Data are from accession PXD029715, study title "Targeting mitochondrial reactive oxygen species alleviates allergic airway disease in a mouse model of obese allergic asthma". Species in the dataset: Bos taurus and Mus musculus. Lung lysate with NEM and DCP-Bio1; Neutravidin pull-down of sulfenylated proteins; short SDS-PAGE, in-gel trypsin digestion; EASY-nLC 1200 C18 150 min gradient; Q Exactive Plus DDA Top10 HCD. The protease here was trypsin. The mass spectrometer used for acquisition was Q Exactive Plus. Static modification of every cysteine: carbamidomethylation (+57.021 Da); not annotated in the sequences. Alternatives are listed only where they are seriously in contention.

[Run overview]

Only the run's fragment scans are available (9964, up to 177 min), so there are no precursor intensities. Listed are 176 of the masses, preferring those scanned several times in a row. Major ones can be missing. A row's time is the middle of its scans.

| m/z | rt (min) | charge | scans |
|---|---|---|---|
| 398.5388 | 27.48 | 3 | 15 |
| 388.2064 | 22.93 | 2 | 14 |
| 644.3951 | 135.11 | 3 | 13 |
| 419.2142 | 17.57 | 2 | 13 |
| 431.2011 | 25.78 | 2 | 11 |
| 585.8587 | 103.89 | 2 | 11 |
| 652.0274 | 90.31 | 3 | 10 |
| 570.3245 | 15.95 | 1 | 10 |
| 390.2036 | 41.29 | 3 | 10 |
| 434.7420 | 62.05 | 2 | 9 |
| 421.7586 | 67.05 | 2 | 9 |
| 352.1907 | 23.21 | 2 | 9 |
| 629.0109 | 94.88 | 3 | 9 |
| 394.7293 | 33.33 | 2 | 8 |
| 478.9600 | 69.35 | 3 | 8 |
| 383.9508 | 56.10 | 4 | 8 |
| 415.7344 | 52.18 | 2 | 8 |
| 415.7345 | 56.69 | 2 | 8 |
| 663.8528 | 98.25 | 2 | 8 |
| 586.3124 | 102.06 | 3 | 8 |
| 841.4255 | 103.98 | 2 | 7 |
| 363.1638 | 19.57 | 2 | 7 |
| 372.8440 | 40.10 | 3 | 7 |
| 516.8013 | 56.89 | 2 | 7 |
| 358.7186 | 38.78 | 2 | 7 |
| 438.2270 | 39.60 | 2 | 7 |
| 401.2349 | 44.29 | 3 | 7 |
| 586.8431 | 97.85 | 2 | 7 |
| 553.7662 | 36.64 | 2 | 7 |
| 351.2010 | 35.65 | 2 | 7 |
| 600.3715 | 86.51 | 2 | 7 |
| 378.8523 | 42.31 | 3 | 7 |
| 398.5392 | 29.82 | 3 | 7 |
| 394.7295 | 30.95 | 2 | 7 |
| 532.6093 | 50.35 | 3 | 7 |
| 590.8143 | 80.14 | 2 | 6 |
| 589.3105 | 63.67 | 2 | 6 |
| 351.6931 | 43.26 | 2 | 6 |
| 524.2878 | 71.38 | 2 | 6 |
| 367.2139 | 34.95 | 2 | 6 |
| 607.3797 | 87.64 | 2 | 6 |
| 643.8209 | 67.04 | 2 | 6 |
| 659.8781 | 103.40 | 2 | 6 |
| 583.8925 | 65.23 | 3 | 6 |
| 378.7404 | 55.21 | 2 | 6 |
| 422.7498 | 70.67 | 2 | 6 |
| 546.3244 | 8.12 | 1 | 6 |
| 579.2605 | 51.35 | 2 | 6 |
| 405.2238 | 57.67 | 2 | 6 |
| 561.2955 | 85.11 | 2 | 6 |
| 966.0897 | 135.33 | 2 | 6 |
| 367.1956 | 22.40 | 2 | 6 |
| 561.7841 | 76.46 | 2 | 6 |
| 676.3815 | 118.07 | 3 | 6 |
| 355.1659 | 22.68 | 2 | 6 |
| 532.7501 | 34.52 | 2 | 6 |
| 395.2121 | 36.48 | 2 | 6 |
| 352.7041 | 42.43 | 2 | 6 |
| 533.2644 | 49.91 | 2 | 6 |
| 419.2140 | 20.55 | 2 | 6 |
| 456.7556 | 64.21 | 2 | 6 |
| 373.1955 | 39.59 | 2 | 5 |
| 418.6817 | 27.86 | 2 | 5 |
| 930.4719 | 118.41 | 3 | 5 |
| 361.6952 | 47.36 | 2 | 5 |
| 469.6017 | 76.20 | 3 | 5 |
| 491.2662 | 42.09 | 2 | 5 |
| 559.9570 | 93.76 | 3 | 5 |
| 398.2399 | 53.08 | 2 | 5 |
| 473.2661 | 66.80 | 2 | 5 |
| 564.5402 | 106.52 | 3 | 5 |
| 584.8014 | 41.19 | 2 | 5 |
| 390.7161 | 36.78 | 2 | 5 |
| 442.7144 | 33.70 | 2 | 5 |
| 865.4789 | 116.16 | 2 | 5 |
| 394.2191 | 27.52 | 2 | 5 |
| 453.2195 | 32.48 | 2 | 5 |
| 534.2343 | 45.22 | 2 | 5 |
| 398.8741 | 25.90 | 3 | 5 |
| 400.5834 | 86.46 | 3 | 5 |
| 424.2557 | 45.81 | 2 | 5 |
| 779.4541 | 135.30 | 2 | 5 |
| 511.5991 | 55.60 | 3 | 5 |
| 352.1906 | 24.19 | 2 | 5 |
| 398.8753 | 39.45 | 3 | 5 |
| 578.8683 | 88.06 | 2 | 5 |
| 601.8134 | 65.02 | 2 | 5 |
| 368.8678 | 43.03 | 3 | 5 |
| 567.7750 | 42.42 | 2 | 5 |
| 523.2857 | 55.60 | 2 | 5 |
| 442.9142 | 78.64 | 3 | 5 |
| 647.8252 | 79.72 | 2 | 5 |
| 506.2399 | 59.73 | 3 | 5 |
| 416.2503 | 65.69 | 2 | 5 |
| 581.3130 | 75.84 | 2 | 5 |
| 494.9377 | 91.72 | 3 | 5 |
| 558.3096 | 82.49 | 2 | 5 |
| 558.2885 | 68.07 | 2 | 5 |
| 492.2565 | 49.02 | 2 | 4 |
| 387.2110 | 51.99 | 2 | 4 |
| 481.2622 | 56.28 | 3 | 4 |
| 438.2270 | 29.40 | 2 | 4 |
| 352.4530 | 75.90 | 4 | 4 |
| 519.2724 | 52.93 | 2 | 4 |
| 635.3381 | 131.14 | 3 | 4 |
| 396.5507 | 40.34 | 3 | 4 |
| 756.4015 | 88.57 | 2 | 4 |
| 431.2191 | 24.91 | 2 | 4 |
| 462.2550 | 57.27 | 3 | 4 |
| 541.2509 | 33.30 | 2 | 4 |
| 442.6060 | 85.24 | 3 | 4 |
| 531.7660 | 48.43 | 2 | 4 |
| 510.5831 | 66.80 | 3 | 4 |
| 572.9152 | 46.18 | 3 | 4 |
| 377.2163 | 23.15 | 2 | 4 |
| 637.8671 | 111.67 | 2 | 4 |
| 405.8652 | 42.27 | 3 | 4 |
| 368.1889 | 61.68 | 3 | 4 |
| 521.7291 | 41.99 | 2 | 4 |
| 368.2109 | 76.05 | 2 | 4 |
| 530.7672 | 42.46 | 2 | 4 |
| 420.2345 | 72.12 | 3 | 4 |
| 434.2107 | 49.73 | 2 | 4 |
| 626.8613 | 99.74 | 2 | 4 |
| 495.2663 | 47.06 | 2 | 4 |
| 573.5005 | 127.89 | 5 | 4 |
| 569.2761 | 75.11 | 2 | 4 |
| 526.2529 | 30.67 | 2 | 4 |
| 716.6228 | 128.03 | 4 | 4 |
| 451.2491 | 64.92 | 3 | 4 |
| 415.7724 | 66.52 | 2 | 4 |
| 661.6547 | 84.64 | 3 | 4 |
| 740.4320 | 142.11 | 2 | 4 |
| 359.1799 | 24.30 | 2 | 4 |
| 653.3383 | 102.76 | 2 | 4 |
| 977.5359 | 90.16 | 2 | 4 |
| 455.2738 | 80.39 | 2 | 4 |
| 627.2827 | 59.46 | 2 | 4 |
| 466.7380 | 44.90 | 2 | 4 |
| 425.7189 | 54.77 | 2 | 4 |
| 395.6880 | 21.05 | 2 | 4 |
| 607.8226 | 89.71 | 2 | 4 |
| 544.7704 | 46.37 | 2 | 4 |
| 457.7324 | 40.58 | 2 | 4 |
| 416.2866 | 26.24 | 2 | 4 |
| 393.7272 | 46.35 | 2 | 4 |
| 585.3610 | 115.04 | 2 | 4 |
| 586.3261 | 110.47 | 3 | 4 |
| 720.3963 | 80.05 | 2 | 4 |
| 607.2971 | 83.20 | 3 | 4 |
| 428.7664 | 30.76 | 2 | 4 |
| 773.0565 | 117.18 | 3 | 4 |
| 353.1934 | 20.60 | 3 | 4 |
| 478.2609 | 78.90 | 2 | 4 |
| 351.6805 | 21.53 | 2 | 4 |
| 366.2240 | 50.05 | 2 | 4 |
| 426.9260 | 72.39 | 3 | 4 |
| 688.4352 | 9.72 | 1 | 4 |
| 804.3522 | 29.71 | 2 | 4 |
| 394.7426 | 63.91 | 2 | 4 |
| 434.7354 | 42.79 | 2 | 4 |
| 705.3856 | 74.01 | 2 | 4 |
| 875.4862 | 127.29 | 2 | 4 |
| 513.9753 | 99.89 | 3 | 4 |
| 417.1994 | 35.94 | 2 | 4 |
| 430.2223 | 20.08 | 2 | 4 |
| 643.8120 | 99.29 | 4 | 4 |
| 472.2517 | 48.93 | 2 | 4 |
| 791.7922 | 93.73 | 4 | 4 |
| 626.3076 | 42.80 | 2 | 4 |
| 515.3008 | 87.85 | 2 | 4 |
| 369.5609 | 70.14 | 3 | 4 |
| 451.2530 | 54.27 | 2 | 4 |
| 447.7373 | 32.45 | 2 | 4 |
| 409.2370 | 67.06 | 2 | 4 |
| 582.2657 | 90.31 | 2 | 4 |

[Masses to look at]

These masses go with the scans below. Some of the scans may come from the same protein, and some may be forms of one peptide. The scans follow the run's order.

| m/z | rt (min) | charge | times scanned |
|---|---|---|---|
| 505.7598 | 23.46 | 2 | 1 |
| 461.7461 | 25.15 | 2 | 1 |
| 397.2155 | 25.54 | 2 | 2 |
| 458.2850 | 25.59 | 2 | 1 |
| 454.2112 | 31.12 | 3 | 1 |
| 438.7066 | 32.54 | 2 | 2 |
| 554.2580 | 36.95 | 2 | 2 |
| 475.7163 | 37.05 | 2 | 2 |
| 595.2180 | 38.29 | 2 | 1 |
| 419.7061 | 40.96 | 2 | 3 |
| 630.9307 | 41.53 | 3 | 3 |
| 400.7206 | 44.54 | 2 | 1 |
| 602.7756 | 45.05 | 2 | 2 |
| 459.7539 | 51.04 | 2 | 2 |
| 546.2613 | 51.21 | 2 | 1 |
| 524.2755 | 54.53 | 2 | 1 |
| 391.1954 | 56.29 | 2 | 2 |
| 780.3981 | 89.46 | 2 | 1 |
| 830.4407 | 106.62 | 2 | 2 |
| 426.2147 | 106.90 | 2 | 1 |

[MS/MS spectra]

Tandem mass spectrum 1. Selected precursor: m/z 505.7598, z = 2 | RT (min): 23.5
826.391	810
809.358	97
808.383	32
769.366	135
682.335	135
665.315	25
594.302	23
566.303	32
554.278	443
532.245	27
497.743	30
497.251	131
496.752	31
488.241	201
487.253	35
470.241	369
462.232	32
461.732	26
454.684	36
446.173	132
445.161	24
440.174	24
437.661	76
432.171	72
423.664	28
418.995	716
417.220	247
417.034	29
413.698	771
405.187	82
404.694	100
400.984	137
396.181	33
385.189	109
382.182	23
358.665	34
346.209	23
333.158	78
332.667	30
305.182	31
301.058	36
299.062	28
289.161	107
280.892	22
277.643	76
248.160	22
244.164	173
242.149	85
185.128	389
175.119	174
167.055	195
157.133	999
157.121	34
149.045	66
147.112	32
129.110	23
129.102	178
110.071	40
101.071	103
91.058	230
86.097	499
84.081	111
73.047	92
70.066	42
Likeliest peptide: ALGSQHQNR
Probability: 99%
Protein: Laminin subunit gamma-2 (Lamc2, G5E874)
Identified fragments: 86.097 -> imm L/I; 101.071 -> imm Q; 110.071 -> imm H; 157.133 -> a2; 175.119 -> y1; 185.128 -> b2; 242.149 -> b3; 277.643 -> y4^2+; 289.161 -> y2; 333.158 -> y5-NH3^2+; 385.189 -> y6^2+; 404.694 -> y7-H2O^2+; 405.187 -> y7-NH3^2+; 413.698 -> y7^2+; 417.220 -> y3; 461.732 -> y8-NH3^2+; 470.241 -> y8^2+; 496.752 -> prec-H2O^2+; 554.278 -> y4; 566.303 -> a6; 594.302 -> b6; 665.315 -> y5-NH3; 682.335 -> y5; 769.366 -> y6; 808.383 -> y7-H2O; 809.358 -> y7-NH3; 826.391 -> y7

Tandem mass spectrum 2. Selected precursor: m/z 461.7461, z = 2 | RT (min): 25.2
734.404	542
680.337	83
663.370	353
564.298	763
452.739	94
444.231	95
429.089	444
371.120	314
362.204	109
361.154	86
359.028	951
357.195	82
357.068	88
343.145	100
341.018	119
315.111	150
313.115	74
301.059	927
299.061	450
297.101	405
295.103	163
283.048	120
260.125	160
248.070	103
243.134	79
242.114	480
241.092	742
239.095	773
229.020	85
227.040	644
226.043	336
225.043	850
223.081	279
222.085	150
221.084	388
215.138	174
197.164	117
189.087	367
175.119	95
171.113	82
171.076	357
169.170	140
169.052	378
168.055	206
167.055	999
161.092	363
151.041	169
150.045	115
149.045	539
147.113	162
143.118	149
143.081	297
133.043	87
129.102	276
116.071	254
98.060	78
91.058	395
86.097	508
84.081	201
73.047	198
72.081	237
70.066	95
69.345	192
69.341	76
Likeliest peptide: STAVTTGSAK
Probability: 99%
Protein: RNA-binding protein Raly (Raly, Q64012)
Identified fragments: 72.081 -> imm V; 84.081 -> imm K-NH3; 129.102 -> y1-H2O; 147.113 -> y1; 161.092 -> a2; 171.076 -> b2-H2O; 189.087 -> b2; 242.114 -> b3-H2O; 260.125 -> b3; 362.204 -> y4; 452.739 -> prec-H2O^2+; 564.298 -> y6; 663.370 -> y7; 734.404 -> y8

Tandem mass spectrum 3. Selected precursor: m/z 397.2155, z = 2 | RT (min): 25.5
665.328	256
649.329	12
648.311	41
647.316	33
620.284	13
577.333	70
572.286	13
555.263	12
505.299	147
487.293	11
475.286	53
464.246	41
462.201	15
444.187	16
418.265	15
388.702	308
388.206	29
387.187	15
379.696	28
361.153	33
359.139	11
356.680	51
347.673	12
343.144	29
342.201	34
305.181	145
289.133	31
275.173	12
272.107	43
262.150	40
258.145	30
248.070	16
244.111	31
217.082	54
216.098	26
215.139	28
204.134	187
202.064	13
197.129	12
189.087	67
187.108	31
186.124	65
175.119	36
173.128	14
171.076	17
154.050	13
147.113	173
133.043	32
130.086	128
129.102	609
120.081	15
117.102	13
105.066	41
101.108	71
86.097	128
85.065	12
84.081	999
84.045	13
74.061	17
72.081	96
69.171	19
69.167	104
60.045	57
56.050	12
Likeliest peptide: KCSLTGK
Probability: 99%
Protein: Avidin (AVD, P02701, Gallus gallus), a common contaminant
Identified fragments: 60.045 -> imm S; 74.061 -> imm T; 84.081 -> imm K-NH3; 86.097 -> imm L/I; 101.108 -> a1; 129.102 -> y1-H2O; 130.086 -> y1-NH3; 133.043 -> imm C(cam); 147.113 -> y1; 186.124 -> y2-H2O; 187.108 -> y2-NH3; 204.134 -> y2; 272.107 -> b2-NH3; 289.133 -> b2; 305.181 -> y3; 343.144 -> int(CSL-H2O); 359.139 -> b3-NH3; 361.153 -> int(CSL); 388.206 -> prec-H2O^2+; 388.702 -> prec-NH3^2+; 418.265 -> y4; 462.201 -> int(CSLT); 505.299 -> y5; 572.286 -> b5-H2O; 647.316 -> b6; 665.328 -> y6

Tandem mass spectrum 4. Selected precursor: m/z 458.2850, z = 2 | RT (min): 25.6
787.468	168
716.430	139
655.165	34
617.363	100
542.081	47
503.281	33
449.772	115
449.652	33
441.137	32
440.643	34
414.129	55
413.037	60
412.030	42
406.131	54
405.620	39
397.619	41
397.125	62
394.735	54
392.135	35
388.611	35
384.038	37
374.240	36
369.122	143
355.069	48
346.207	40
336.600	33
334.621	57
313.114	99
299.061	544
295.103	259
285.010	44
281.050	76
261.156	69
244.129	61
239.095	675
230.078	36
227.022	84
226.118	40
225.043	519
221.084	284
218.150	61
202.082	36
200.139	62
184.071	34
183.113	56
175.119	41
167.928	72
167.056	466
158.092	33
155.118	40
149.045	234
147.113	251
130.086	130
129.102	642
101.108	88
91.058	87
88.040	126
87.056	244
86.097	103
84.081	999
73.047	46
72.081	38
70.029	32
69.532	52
Likeliest peptide: KAATTPAKK
Probability: 50%
Alternative assignments: KALDSILR (prob. 10%)
Another sequence also explains some of the peaks.
Identified fragments (first sequence): 84.081 -> imm K-NH3; 101.108 -> a1; 129.102 -> y1-H2O; 130.086 -> y1-NH3; 147.113 -> y1; 183.113 -> b2-NH3; 200.139 -> b2; 449.772 -> prec-NH3^2+; 716.430 -> y7; 787.468 -> y8

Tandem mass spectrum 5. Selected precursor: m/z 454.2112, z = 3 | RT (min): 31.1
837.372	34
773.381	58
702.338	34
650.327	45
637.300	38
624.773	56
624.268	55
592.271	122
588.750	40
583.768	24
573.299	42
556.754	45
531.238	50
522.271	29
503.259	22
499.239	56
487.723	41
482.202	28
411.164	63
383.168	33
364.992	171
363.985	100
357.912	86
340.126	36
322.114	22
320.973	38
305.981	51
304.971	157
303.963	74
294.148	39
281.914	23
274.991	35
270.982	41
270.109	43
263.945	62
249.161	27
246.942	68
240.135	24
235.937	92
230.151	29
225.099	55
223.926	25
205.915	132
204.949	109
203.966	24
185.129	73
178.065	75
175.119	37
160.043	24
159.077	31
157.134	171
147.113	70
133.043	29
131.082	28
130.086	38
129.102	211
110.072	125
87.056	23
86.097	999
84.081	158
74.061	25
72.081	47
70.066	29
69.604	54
Likeliest peptide: LADSHAESANAM[Oxidation]K
Probability: 99%
Protein: Laminin subunit gamma-2 (Lamc2, G5E874)
Identified fragments: 74.061 -> y1^2+; 84.081 -> imm K-NH3; 86.097 -> imm L/I; 87.056 -> imm N; 110.072 -> imm H; 129.102 -> y1-H2O; 130.086 -> y1-NH3; 147.113 -> y1; 157.134 -> a2; 185.129 -> b2; 230.151 -> y2-CH4SO; 294.148 -> y2; 322.114 -> int(DSH-H2O); 340.126 -> int(DSH); 411.164 -> int(ADSH); 487.723 -> y9^2+; 499.239 -> y10-CH4SO^2+; 531.238 -> y10^2+; 556.754 -> y11-CH4SO^2+; 573.299 -> y6-CH4SO; 588.750 -> y11^2+; 592.271 -> y12-CH4SO^2+; 624.268 -> y12^2+; 624.773 -> y12^2+ isotope; 637.300 -> y6; 702.338 -> y7-CH4SO; 773.381 -> y8-CH4SO; 837.372 -> y8

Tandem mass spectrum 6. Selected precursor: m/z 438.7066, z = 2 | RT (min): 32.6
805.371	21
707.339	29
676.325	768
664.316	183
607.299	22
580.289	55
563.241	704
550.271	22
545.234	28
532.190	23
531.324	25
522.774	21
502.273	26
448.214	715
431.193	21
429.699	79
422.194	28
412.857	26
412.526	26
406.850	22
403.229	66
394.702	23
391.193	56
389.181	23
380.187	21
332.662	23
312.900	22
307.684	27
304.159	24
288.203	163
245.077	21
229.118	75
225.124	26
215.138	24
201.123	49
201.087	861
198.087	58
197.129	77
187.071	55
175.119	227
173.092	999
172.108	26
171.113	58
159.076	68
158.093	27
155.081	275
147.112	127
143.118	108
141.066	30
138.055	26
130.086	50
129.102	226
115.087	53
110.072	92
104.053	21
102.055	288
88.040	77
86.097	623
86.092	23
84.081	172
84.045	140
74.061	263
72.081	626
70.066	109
Likeliest peptide: AELDGSER
Probability: 99%
Protein: Nidogen-2 (Nid2, O88322)
Identified fragments: 84.045 -> imm E-H2O; 86.097 -> imm L/I; 88.040 -> imm D; 102.055 -> imm E; 158.093 -> y1-NH3; 173.092 -> a2; 175.119 -> y1; 201.087 -> b2; 201.123 -> int(LD-CO); 229.118 -> int(LD); 304.159 -> y2; 391.193 -> y3; 429.699 -> prec-H2O^2+; 448.214 -> y4; 545.234 -> y5-H2O; 563.241 -> y5; 676.325 -> y6; 805.371 -> y7

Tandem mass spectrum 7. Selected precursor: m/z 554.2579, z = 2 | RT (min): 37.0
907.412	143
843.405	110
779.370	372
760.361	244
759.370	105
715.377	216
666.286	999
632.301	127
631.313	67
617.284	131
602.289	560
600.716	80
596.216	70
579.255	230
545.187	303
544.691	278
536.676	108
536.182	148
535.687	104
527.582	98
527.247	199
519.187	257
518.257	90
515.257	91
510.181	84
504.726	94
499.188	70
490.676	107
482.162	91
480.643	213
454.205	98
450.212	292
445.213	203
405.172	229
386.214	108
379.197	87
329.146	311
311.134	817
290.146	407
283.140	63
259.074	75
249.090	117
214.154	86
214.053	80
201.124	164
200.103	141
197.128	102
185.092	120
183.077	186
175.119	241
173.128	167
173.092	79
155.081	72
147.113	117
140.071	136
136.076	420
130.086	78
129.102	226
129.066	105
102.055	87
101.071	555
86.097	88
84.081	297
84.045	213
Likeliest peptide: EAQISEGAM[Oxidation]R
Probability: 99%
Protein: Laminin subunit gamma-2 (Lamc2, G5E874)
Identified fragments: 84.045 -> imm E-H2O; 86.097 -> imm L/I; 101.071 -> imm Q; 102.055 -> a1; 173.092 -> a2; 175.119 -> y1; 183.077 -> b2-H2O; 311.134 -> b3-H2O; 329.146 -> b3; 386.214 -> y4-CH4SO; 445.213 -> y8-H2O^2+; 450.212 -> y4; 515.257 -> y5-CH4SO; 579.255 -> y5; 602.289 -> y6-CH4SO; 666.286 -> y6; 715.377 -> y7-CH4SO; 779.370 -> y7

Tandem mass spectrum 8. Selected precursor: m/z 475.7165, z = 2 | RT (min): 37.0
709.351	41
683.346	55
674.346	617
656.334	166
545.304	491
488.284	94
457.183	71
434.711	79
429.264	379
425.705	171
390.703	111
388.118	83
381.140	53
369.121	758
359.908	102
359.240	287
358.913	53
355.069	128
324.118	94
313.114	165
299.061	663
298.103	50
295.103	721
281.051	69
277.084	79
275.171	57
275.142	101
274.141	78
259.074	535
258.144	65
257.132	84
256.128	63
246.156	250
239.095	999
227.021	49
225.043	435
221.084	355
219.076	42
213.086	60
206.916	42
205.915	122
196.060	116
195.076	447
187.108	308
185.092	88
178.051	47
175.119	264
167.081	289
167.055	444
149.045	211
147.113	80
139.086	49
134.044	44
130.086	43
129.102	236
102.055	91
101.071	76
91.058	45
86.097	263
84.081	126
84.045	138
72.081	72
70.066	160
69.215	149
Likeliest peptide: EM[Oxidation]EGELAR
Probability: 99%
Protein: Laminin subunit gamma-2 (Lamc2, G5E874)
Identified fragments: 84.045 -> imm E-H2O; 86.097 -> imm L/I; 102.055 -> a1; 175.119 -> y1; 213.086 -> b2-CH4SO; 246.156 -> y2; 259.074 -> b2-H2O; 277.084 -> b2; 359.240 -> y3; 388.118 -> b3-H2O; 488.284 -> y4; 545.304 -> y5; 656.334 -> y6-H2O; 674.346 -> y6

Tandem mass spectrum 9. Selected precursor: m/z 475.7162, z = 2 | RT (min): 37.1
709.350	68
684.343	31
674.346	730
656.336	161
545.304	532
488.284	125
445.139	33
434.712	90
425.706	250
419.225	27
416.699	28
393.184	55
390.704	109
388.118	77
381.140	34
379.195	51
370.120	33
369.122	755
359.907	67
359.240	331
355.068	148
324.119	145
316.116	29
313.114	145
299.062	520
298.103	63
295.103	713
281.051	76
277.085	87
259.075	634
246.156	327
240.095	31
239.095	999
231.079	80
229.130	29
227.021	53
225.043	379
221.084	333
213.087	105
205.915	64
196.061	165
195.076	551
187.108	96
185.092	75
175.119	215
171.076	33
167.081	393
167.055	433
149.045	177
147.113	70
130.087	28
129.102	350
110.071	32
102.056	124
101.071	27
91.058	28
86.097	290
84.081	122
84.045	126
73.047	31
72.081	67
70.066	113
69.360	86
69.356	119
Same precursor as scan 8 and at about the same time. Shared peaks include scan 8's b2, y1, y2, y3, y4, y5 and y6.
Likeliest peptide: EM[Oxidation]EGELAR
Probability: 99%
Protein: Laminin subunit gamma-2 (Lamc2, G5E874)
Identified fragments: 84.045 -> imm E-H2O; 86.097 -> imm L/I; 102.056 -> a1; 175.119 -> y1; 213.087 -> b2-CH4SO; 229.130 -> y2-NH3; 246.156 -> y2; 259.075 -> b2-H2O; 277.085 -> b2; 298.103 -> int(EGE-H2O); 316.116 -> int(EGE); 359.240 -> y3; 388.118 -> b3-H2O; 445.139 -> b4-H2O; 488.284 -> y4; 545.304 -> y5; 656.336 -> y6-H2O; 674.346 -> y6

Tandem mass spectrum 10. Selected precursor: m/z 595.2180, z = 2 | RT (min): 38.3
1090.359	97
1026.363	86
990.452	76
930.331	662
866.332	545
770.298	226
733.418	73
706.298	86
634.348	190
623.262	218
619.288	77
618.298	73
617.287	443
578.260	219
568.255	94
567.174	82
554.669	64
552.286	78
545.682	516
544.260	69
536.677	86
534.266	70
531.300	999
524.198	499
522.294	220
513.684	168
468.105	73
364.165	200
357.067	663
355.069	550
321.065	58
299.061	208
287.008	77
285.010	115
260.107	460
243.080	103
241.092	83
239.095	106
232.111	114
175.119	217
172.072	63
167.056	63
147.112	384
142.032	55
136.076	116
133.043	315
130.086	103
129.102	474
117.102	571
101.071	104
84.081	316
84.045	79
Likeliest peptide: VCCM[Oxidation]VCGCK
Probability: 99%
Protein: Sodium-dependent phosphate transport protein 2B (Slc34a2, Q9DBP0)
Identified fragments: 84.081 -> imm K-NH3; 129.102 -> y1-H2O; 130.086 -> y1-NH3; 133.043 -> imm C(cam); 147.112 -> y1; 232.111 -> a2; 260.107 -> b2; 364.165 -> y3; 468.105 -> int(CCM[Oxidation]); 513.684 -> y8-CH4SO^2+; 524.198 -> y4; 545.682 -> y8^2+; 567.174 -> b4; 623.262 -> y5; 706.298 -> y6-CH4SO; 770.298 -> y6; 866.332 -> y7-CH4SO; 930.331 -> y7; 1026.363 -> y8-CH4SO; 1090.359 -> y8

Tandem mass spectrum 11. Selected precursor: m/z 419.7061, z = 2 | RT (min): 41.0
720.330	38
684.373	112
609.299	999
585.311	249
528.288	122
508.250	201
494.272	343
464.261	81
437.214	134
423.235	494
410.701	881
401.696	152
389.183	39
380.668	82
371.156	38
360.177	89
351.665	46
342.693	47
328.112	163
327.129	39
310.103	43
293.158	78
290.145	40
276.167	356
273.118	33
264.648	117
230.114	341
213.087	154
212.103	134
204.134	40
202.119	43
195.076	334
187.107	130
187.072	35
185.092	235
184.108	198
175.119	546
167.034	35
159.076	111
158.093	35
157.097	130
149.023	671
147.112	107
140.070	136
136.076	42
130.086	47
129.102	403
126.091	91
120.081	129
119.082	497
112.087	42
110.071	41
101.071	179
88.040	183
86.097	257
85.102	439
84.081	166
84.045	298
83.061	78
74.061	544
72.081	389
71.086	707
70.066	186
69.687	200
Likeliest peptide: QTDAFTR
Probability: 99%
Protein: Laminin subunit gamma-2 (Lamc2, G5E874)
Identified fragments: 74.061 -> imm T; 84.045 -> imm Q-NH3; 88.040 -> imm D; 101.071 -> a1; 112.087 -> imm R-NH3; 120.081 -> imm F; 158.093 -> y1-NH3; 175.119 -> y1; 202.119 -> a2; 212.103 -> b2-H2O; 213.087 -> b2-NH3; 230.114 -> b2; 276.167 -> y2; 327.129 -> b3-H2O; 328.112 -> b3-NH3; 410.701 -> prec-H2O^2+; 423.235 -> y3; 494.272 -> y4; 609.299 -> y5

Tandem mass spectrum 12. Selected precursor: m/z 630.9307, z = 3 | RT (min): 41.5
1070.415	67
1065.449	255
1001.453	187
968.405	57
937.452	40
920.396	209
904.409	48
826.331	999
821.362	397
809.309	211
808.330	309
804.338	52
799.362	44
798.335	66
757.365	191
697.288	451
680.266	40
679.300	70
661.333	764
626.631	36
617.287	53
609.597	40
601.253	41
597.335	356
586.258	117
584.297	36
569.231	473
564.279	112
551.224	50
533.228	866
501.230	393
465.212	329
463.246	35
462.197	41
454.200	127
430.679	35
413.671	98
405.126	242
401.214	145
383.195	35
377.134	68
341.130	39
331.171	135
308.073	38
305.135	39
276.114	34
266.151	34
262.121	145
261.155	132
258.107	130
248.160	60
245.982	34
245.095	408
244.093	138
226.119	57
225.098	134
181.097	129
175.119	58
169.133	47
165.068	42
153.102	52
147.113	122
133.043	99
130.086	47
Likeliest peptide: HSQTDQEPM[Oxidation]CPVGM[Oxidation]NK
Probability: 99%
Protein: Collagen alpha-2(IV) chain (Col4a2, P08122)
Identified fragments: 130.086 -> y1-NH3; 133.043 -> imm C(cam); 147.113 -> y1; 225.098 -> b2; 244.093 -> int(DQ); 245.095 -> int(PM[Oxidation]); 258.107 -> int(QE); 261.155 -> y2; 276.114 -> b5-H2O^2+; 308.073 -> int(M[Oxidation]C); 331.171 -> y6^2+; 401.214 -> y4-CH4SO; 405.126 -> int(PM[Oxidation]C); 413.671 -> b7^2+; 454.200 -> b4; 462.197 -> b8^2+; 465.212 -> y4; 501.230 -> y9-CH4SO^2+; 533.228 -> y9^2+; 551.224 -> b5-H2O; 564.279 -> y5; 569.231 -> b5; 597.335 -> y6-CH4SO; 609.597 -> prec-CH4SO^3+; 661.333 -> y6; 680.266 -> b6-NH3; 697.288 -> b6; 757.365 -> y7-CH4SO; 798.335 -> a7; 804.338 -> y7-NH3; 808.330 -> b7-H2O; 809.309 -> b7-NH3; 821.362 -> y7; 826.331 -> b7; 968.405 -> y8; 1001.453 -> y9-CH4SO; 1065.449 -> y9; 1070.415 -> b9

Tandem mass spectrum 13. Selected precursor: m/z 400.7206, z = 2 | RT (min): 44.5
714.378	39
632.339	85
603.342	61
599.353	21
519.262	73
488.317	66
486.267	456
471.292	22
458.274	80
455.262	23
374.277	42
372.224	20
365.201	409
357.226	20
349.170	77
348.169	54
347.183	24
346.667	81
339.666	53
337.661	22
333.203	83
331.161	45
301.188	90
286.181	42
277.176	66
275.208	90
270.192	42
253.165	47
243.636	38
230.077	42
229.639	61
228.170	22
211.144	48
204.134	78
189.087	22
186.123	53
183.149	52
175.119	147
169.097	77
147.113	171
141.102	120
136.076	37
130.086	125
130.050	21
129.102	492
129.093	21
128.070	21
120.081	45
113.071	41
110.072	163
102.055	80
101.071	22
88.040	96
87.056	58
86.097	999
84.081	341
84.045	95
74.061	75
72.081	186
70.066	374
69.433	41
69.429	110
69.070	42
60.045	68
Likeliest peptide: APLM[Oxidation]APGK
Probability: 99%
Protein: Laminin subunit gamma-2 (Lamc2, G5E874)
Identified fragments: 70.066 -> imm P; 84.081 -> imm K-NH3; 86.097 -> imm L/I; 129.102 -> y1-H2O; 130.086 -> y1-NH3; 141.102 -> a2; 147.113 -> y1; 169.097 -> b2; 186.123 -> y2-H2O; 204.134 -> y2; 301.188 -> y3; 333.203 -> y7-CH4SO^2+; 365.201 -> y7^2+; 372.224 -> y4; 455.262 -> y5-CH4SO; 519.262 -> y5; 632.339 -> y6
Apparently also in the isolation window: LRSEIDNVKK (3+), giving 270.192 -> b2; 275.208 -> y2; 357.226 -> b3; 374.277 -> y3; 486.267 -> b4; 488.317 -> y4; 599.353 -> b5; 603.342 -> y5; 714.378 -> b6

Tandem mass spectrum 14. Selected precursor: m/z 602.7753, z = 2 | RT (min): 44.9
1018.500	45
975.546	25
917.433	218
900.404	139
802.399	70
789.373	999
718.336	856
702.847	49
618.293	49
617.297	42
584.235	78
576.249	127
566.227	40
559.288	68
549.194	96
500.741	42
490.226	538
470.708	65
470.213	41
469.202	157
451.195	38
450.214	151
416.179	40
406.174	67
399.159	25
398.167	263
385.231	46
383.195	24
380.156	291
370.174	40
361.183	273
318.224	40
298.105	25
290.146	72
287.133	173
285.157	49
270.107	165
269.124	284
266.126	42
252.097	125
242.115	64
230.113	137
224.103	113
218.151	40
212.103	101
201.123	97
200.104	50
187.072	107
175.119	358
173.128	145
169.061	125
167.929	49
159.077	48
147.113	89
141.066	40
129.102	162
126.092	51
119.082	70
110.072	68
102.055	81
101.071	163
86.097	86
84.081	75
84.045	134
Likeliest peptide: EGTQADIEADR
Probability: 99%
Protein: Laminin subunit gamma-2 (Lamc2, G5E874)
Identified fragments: 84.045 -> imm E-H2O; 86.097 -> imm L/I; 101.071 -> imm Q; 102.055 -> a1; 159.077 -> a2; 169.061 -> b2-H2O; 175.119 -> y1; 187.072 -> b2; 200.104 -> int(QA); 212.103 -> int(TQ-H2O); 230.113 -> int(TQ); 269.124 -> int(GTQ-H2O); 270.107 -> b3-H2O; 287.133 -> int(GTQ); 290.146 -> y2; 361.183 -> y3; 398.167 -> b4-H2O; 416.179 -> b4; 450.214 -> y8-H2O^2+; 469.202 -> b5-H2O; 490.226 -> y4; 500.741 -> y9-H2O^2+; 584.235 -> b6-H2O; 718.336 -> y6; 789.373 -> y7; 900.404 -> y8-NH3; 917.433 -> y8

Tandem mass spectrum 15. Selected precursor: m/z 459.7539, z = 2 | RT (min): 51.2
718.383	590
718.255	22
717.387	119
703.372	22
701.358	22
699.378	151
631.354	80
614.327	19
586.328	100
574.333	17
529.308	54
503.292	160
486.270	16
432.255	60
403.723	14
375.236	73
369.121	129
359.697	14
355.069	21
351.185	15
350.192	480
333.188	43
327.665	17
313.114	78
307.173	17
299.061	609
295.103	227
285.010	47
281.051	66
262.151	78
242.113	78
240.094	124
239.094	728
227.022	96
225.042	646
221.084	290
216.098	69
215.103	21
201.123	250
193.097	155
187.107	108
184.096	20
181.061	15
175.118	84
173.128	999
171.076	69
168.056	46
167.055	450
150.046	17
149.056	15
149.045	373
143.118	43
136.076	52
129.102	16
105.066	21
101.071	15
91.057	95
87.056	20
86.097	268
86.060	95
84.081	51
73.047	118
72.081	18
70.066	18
Likeliest peptide: SLSQQLSR
Probability: 99%
Protein: Laminin subunit gamma-2 (Lamc2, G5E874)
Identified fragments: 86.097 -> imm L/I; 101.071 -> imm Q; 173.128 -> a2; 175.118 -> y1; 201.123 -> b2; 262.151 -> y2; 307.173 -> y5-H2O^2+; 351.185 -> y6-NH3^2+; 359.697 -> y6^2+; 375.236 -> y3; 486.270 -> y4-NH3; 503.292 -> y4; 614.327 -> y5-NH3; 631.354 -> y5; 701.358 -> y6-NH3; 718.383 -> y6

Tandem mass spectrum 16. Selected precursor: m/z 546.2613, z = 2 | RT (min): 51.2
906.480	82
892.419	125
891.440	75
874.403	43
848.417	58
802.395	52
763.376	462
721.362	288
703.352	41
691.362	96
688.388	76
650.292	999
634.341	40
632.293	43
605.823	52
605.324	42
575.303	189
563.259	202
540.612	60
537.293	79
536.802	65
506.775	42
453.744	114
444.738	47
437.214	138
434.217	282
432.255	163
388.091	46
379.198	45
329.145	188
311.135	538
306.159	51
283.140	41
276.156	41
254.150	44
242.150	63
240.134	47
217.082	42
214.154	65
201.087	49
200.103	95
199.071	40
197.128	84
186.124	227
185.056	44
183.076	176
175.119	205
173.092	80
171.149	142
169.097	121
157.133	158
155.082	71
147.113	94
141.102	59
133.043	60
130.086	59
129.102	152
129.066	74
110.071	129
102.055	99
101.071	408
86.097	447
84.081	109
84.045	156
Compared with scan 7, this peptide measures about 15.99 Da lighter. The peaks in common include that scan's b3 and y1. Shifted by that mass: scan 7's y4 to 434.217, y5 to 563.259, y6 to 650.292, y7 to 763.376.
Likeliest peptide: EAQISEGAMR
Probability: 99%
Protein: Laminin subunit gamma-2 (Lamc2, G5E874)
Identified fragments: 84.045 -> imm E-H2O; 86.097 -> imm L/I; 101.071 -> imm Q; 102.055 -> a1; 129.066 -> int(GA); 173.092 -> a2; 175.119 -> y1; 183.076 -> b2-H2O; 199.071 -> int(SE-H2O); 200.103 -> int(AQ); 201.087 -> b2; 214.154 -> int(QI-CO); 217.082 -> int(SE); 242.150 -> int(QI); 306.159 -> y2; 311.135 -> b3-H2O; 329.145 -> b3; 434.217 -> y4; 437.214 -> y8-H2O^2+; 563.259 -> y5; 650.292 -> y6; 763.376 -> y7; 874.403 -> y8-NH3; 891.440 -> y8

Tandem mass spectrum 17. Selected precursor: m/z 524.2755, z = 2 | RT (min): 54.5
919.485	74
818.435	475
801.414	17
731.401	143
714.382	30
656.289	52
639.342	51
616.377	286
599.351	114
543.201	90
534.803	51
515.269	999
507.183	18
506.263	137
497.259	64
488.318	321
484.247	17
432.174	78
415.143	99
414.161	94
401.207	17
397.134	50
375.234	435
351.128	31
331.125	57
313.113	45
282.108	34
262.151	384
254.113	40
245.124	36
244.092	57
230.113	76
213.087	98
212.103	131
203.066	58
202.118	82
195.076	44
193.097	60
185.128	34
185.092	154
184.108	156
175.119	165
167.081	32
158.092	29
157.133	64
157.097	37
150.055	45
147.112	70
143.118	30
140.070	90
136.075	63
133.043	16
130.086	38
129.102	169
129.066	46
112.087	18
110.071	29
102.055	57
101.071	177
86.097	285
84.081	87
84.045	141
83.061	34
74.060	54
Likeliest peptide: QTSDQLLSR
Probability: 99%
Protein: Laminin subunit gamma-2 (Lamc2, G5E874)
Identified fragments: 74.060 -> imm T; 84.045 -> imm Q-NH3; 86.097 -> imm L/I; 101.071 -> a1; 112.087 -> imm R-NH3; 158.092 -> y1-NH3; 175.119 -> y1; 202.118 -> a2; 203.066 -> int(SD); 212.103 -> b2-H2O; 213.087 -> b2-NH3; 230.113 -> b2; 244.092 -> int(DQ); 245.124 -> y2-NH3; 262.151 -> y2; 313.113 -> int(SDQ-H2O); 331.125 -> int(SDQ); 375.234 -> y3; 401.207 -> y7-NH3^2+; 414.161 -> b4-H2O; 415.143 -> b4-NH3; 432.174 -> b4; 488.318 -> y4; 515.269 -> prec-H2O^2+; 543.201 -> b5-NH3; 599.351 -> y5-NH3; 616.377 -> y5; 656.289 -> b6-NH3; 714.382 -> y6-NH3; 731.401 -> y6; 801.414 -> y7-NH3; 818.435 -> y7; 919.485 -> y8

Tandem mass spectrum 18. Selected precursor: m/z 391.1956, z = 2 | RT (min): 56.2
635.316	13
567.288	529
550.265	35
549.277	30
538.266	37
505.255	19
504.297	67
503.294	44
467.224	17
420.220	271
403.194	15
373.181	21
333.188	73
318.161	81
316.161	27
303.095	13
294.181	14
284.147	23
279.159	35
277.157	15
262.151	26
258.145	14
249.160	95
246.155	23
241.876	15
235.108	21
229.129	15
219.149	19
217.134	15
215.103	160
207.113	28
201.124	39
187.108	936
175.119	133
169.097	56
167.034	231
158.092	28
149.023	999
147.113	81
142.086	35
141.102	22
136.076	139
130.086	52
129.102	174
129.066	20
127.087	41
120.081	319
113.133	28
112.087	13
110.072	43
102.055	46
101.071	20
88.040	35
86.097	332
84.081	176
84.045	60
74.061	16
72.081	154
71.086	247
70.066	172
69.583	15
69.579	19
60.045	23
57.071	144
Likeliest peptide: DVFSSAR
Probability: 95%
Protein: Laminin subunit gamma-2 (Lamc2, G5E874)
Identified fragments: 60.045 -> imm S; 72.081 -> imm V; 88.040 -> a1; 112.087 -> imm R-NH3; 120.081 -> imm F; 158.092 -> y1-NH3; 175.119 -> y1; 187.108 -> a2; 207.113 -> int(FS-CO); 215.103 -> b2; 229.129 -> y2-NH3; 235.108 -> int(FS); 246.155 -> y2; 284.147 -> y5^2+; 316.161 -> y3-NH3; 333.188 -> y3; 403.194 -> y4-NH3; 420.220 -> y4; 549.277 -> y5-H2O; 550.265 -> y5-NH3; 567.288 -> y5

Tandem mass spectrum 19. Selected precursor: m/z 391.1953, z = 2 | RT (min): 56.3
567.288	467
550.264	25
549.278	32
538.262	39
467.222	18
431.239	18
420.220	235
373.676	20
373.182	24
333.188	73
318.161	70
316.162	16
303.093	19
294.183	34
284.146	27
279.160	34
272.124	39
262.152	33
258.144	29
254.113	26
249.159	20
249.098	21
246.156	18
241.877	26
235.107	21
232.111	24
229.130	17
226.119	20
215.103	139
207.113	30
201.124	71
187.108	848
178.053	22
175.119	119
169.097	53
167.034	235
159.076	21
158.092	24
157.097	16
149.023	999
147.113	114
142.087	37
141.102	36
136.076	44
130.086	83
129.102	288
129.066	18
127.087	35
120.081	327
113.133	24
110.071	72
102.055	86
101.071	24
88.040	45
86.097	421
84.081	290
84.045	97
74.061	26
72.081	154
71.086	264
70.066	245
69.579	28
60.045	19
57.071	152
Same precursor as scan 18 and at about the same time. Recurring here: scan 18's b2, y1, y2, y3, y4, y5 and y5^2+.
Likeliest peptide: DVFSSAR
Probability: 95%
Protein: Laminin subunit gamma-2 (Lamc2, G5E874)
Identified fragments: 60.045 -> imm S; 72.081 -> imm V; 88.040 -> a1; 120.081 -> imm F; 158.092 -> y1-NH3; 175.119 -> y1; 187.108 -> a2; 215.103 -> b2; 229.130 -> y2-NH3; 246.156 -> y2; 284.146 -> y5^2+; 316.162 -> y3-NH3; 333.188 -> y3; 420.220 -> y4; 549.278 -> y5-H2O; 550.264 -> y5-NH3; 567.288 -> y5

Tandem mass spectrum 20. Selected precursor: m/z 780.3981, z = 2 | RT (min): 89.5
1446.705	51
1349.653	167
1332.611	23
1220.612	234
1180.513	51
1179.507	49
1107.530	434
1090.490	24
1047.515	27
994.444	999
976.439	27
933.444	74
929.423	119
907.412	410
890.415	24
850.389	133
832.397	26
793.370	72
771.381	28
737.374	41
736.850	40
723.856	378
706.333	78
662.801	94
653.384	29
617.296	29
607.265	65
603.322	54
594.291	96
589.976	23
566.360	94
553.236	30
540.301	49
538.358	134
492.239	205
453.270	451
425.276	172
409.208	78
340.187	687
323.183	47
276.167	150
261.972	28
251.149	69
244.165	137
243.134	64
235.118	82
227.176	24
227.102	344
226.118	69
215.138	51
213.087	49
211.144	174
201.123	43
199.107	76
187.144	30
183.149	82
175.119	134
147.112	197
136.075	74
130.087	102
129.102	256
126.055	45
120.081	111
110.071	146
Likeliest peptide: IPELLSGGSVDSETR
Probability: 99%
Protein: Leukocyte elastase inhibitor (Serpinb9, O08797)
Identified fragments: 175.119 -> y1; 183.149 -> a2; 199.107 -> int(PE-CO); 201.123 -> int(LS); 211.144 -> b2; 215.138 -> int(EL-CO); 227.102 -> int(PE); 227.176 -> int(LL); 243.134 -> int(EL); 276.167 -> y2; 340.187 -> b3; 425.276 -> a4; 453.270 -> b4; 492.239 -> y4; 538.358 -> a5; 540.301 -> int(PELLS); 566.360 -> b5; 607.265 -> y5; 653.384 -> b6; 706.333 -> y6; 723.856 -> y14^2+; 793.370 -> y7; 850.389 -> y8; 907.412 -> y9; 976.439 -> y10-H2O; 994.444 -> y10; 1107.530 -> y11; 1220.612 -> y12; 1349.653 -> y13; 1446.705 -> y14

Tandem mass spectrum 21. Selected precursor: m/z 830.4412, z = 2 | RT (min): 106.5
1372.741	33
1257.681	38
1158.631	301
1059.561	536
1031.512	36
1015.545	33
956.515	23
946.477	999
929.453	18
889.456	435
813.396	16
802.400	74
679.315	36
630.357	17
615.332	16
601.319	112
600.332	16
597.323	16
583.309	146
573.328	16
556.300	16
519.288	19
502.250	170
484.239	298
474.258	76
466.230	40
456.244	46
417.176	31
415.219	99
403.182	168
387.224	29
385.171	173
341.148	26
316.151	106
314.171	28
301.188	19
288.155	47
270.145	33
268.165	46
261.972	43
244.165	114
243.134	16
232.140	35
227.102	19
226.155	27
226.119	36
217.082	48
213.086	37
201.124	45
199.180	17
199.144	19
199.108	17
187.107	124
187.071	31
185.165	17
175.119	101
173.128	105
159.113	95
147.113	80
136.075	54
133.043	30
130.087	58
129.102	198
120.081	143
Likeliest peptide: SVTDVVIGPLCTSVGR
Probability: 99%
Protein: Caveolin-2 (Cav2, Q9WVC3)
Identified fragments: 133.043 -> imm C(cam); 159.113 -> a2; 173.128 -> int(VT-CO); 175.119 -> y1; 187.107 -> b2; 199.144 -> int(VV); 201.124 -> int(VT); 217.082 -> int(TD); 232.140 -> y2; 268.165 -> int(IGP); 270.145 -> b3-H2O; 288.155 -> b3; 314.171 -> int(DVV); 316.151 -> int(VTD); 385.171 -> b4-H2O; 403.182 -> b4; 415.219 -> int(VTDV); 474.258 -> a5; 484.239 -> b5-H2O; 502.250 -> b5; 519.288 -> y5; 573.328 -> a6; 583.309 -> b6-H2O; 601.319 -> b6; 679.315 -> y6; 889.456 -> y8; 929.453 -> y9-NH3; 946.477 -> y9; 1059.561 -> y10; 1158.631 -> y11

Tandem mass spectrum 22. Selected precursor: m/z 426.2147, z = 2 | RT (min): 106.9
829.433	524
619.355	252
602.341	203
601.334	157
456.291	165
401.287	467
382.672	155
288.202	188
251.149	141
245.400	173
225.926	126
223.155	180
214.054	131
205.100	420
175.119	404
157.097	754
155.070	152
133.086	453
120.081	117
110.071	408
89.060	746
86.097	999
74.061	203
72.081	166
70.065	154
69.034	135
Likeliest peptide: GFIQACR
Probability: 80%
Protein: Zinc finger ZZ-type and EF-hand domain-containing protein 1 (Zzef1, Q5SSH7), if the peptide is right
Identified fragments: 86.097 -> imm L/I; 120.081 -> imm F; 175.119 -> y1; 205.100 -> b2

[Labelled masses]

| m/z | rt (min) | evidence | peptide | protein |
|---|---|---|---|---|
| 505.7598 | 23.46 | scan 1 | ALGSQHQNR | Lamc2 |
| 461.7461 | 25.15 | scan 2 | STAVTTGSAK | Raly |
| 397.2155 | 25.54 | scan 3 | KCSLTGK | AVD of Gallus gallus, a contaminant |
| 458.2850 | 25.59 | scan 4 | KAATTPAKK (uncertain) | - |
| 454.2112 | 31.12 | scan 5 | LADSHAESANAM[Oxidation]K | Lamc2 |
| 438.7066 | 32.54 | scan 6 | AELDGSER | Nid2 |
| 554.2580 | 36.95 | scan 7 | EAQISEGAM[Oxidation]R | Lamc2 |
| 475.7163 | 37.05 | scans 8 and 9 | EM[Oxidation]EGELAR | Lamc2 |
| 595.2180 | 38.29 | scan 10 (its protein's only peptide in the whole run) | VCCM[Oxidation]VCGCK | Slc34a2 (rests on one peptide) |
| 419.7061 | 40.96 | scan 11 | QTDAFTR | Lamc2 |
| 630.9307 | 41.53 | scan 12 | HSQTDQEPM[Oxidation]CPVGM[Oxidation]NK | Col4a2 |
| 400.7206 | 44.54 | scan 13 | APLM[Oxidation]APGK | Lamc2 |
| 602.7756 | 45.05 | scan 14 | EGTQADIEADR | Lamc2 |
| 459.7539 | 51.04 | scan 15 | SLSQQLSR | Lamc2 |
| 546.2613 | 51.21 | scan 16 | EAQISEGAMR | Lamc2 |
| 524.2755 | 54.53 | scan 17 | QTSDQLLSR | Lamc2 |
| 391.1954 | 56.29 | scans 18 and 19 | DVFSSAR | Lamc2 |
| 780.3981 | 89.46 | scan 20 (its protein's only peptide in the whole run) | IPELLSGGSVDSETR | Serpinb9 (rests on one peptide) |
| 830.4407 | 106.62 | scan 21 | SVTDVVIGPLCTSVGR | Cav2 |
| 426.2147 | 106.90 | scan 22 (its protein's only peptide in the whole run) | GFIQACR (uncertain) | Zzef1, if the peptide is right (rests on one peptide) |

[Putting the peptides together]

- Scans 1, 5, 7, 8, 9, 11, 13, 14, 15, 16, 17, 18 and 19: 10 peptides of Laminin subunit gamma-2 (Lamc2, G5E874). These scans cover residues 238-244, 298-305, 669-678, 710-718, 767-779, 826-844, 888-894, 918-926 and 1055-1062 of its 1193 residues.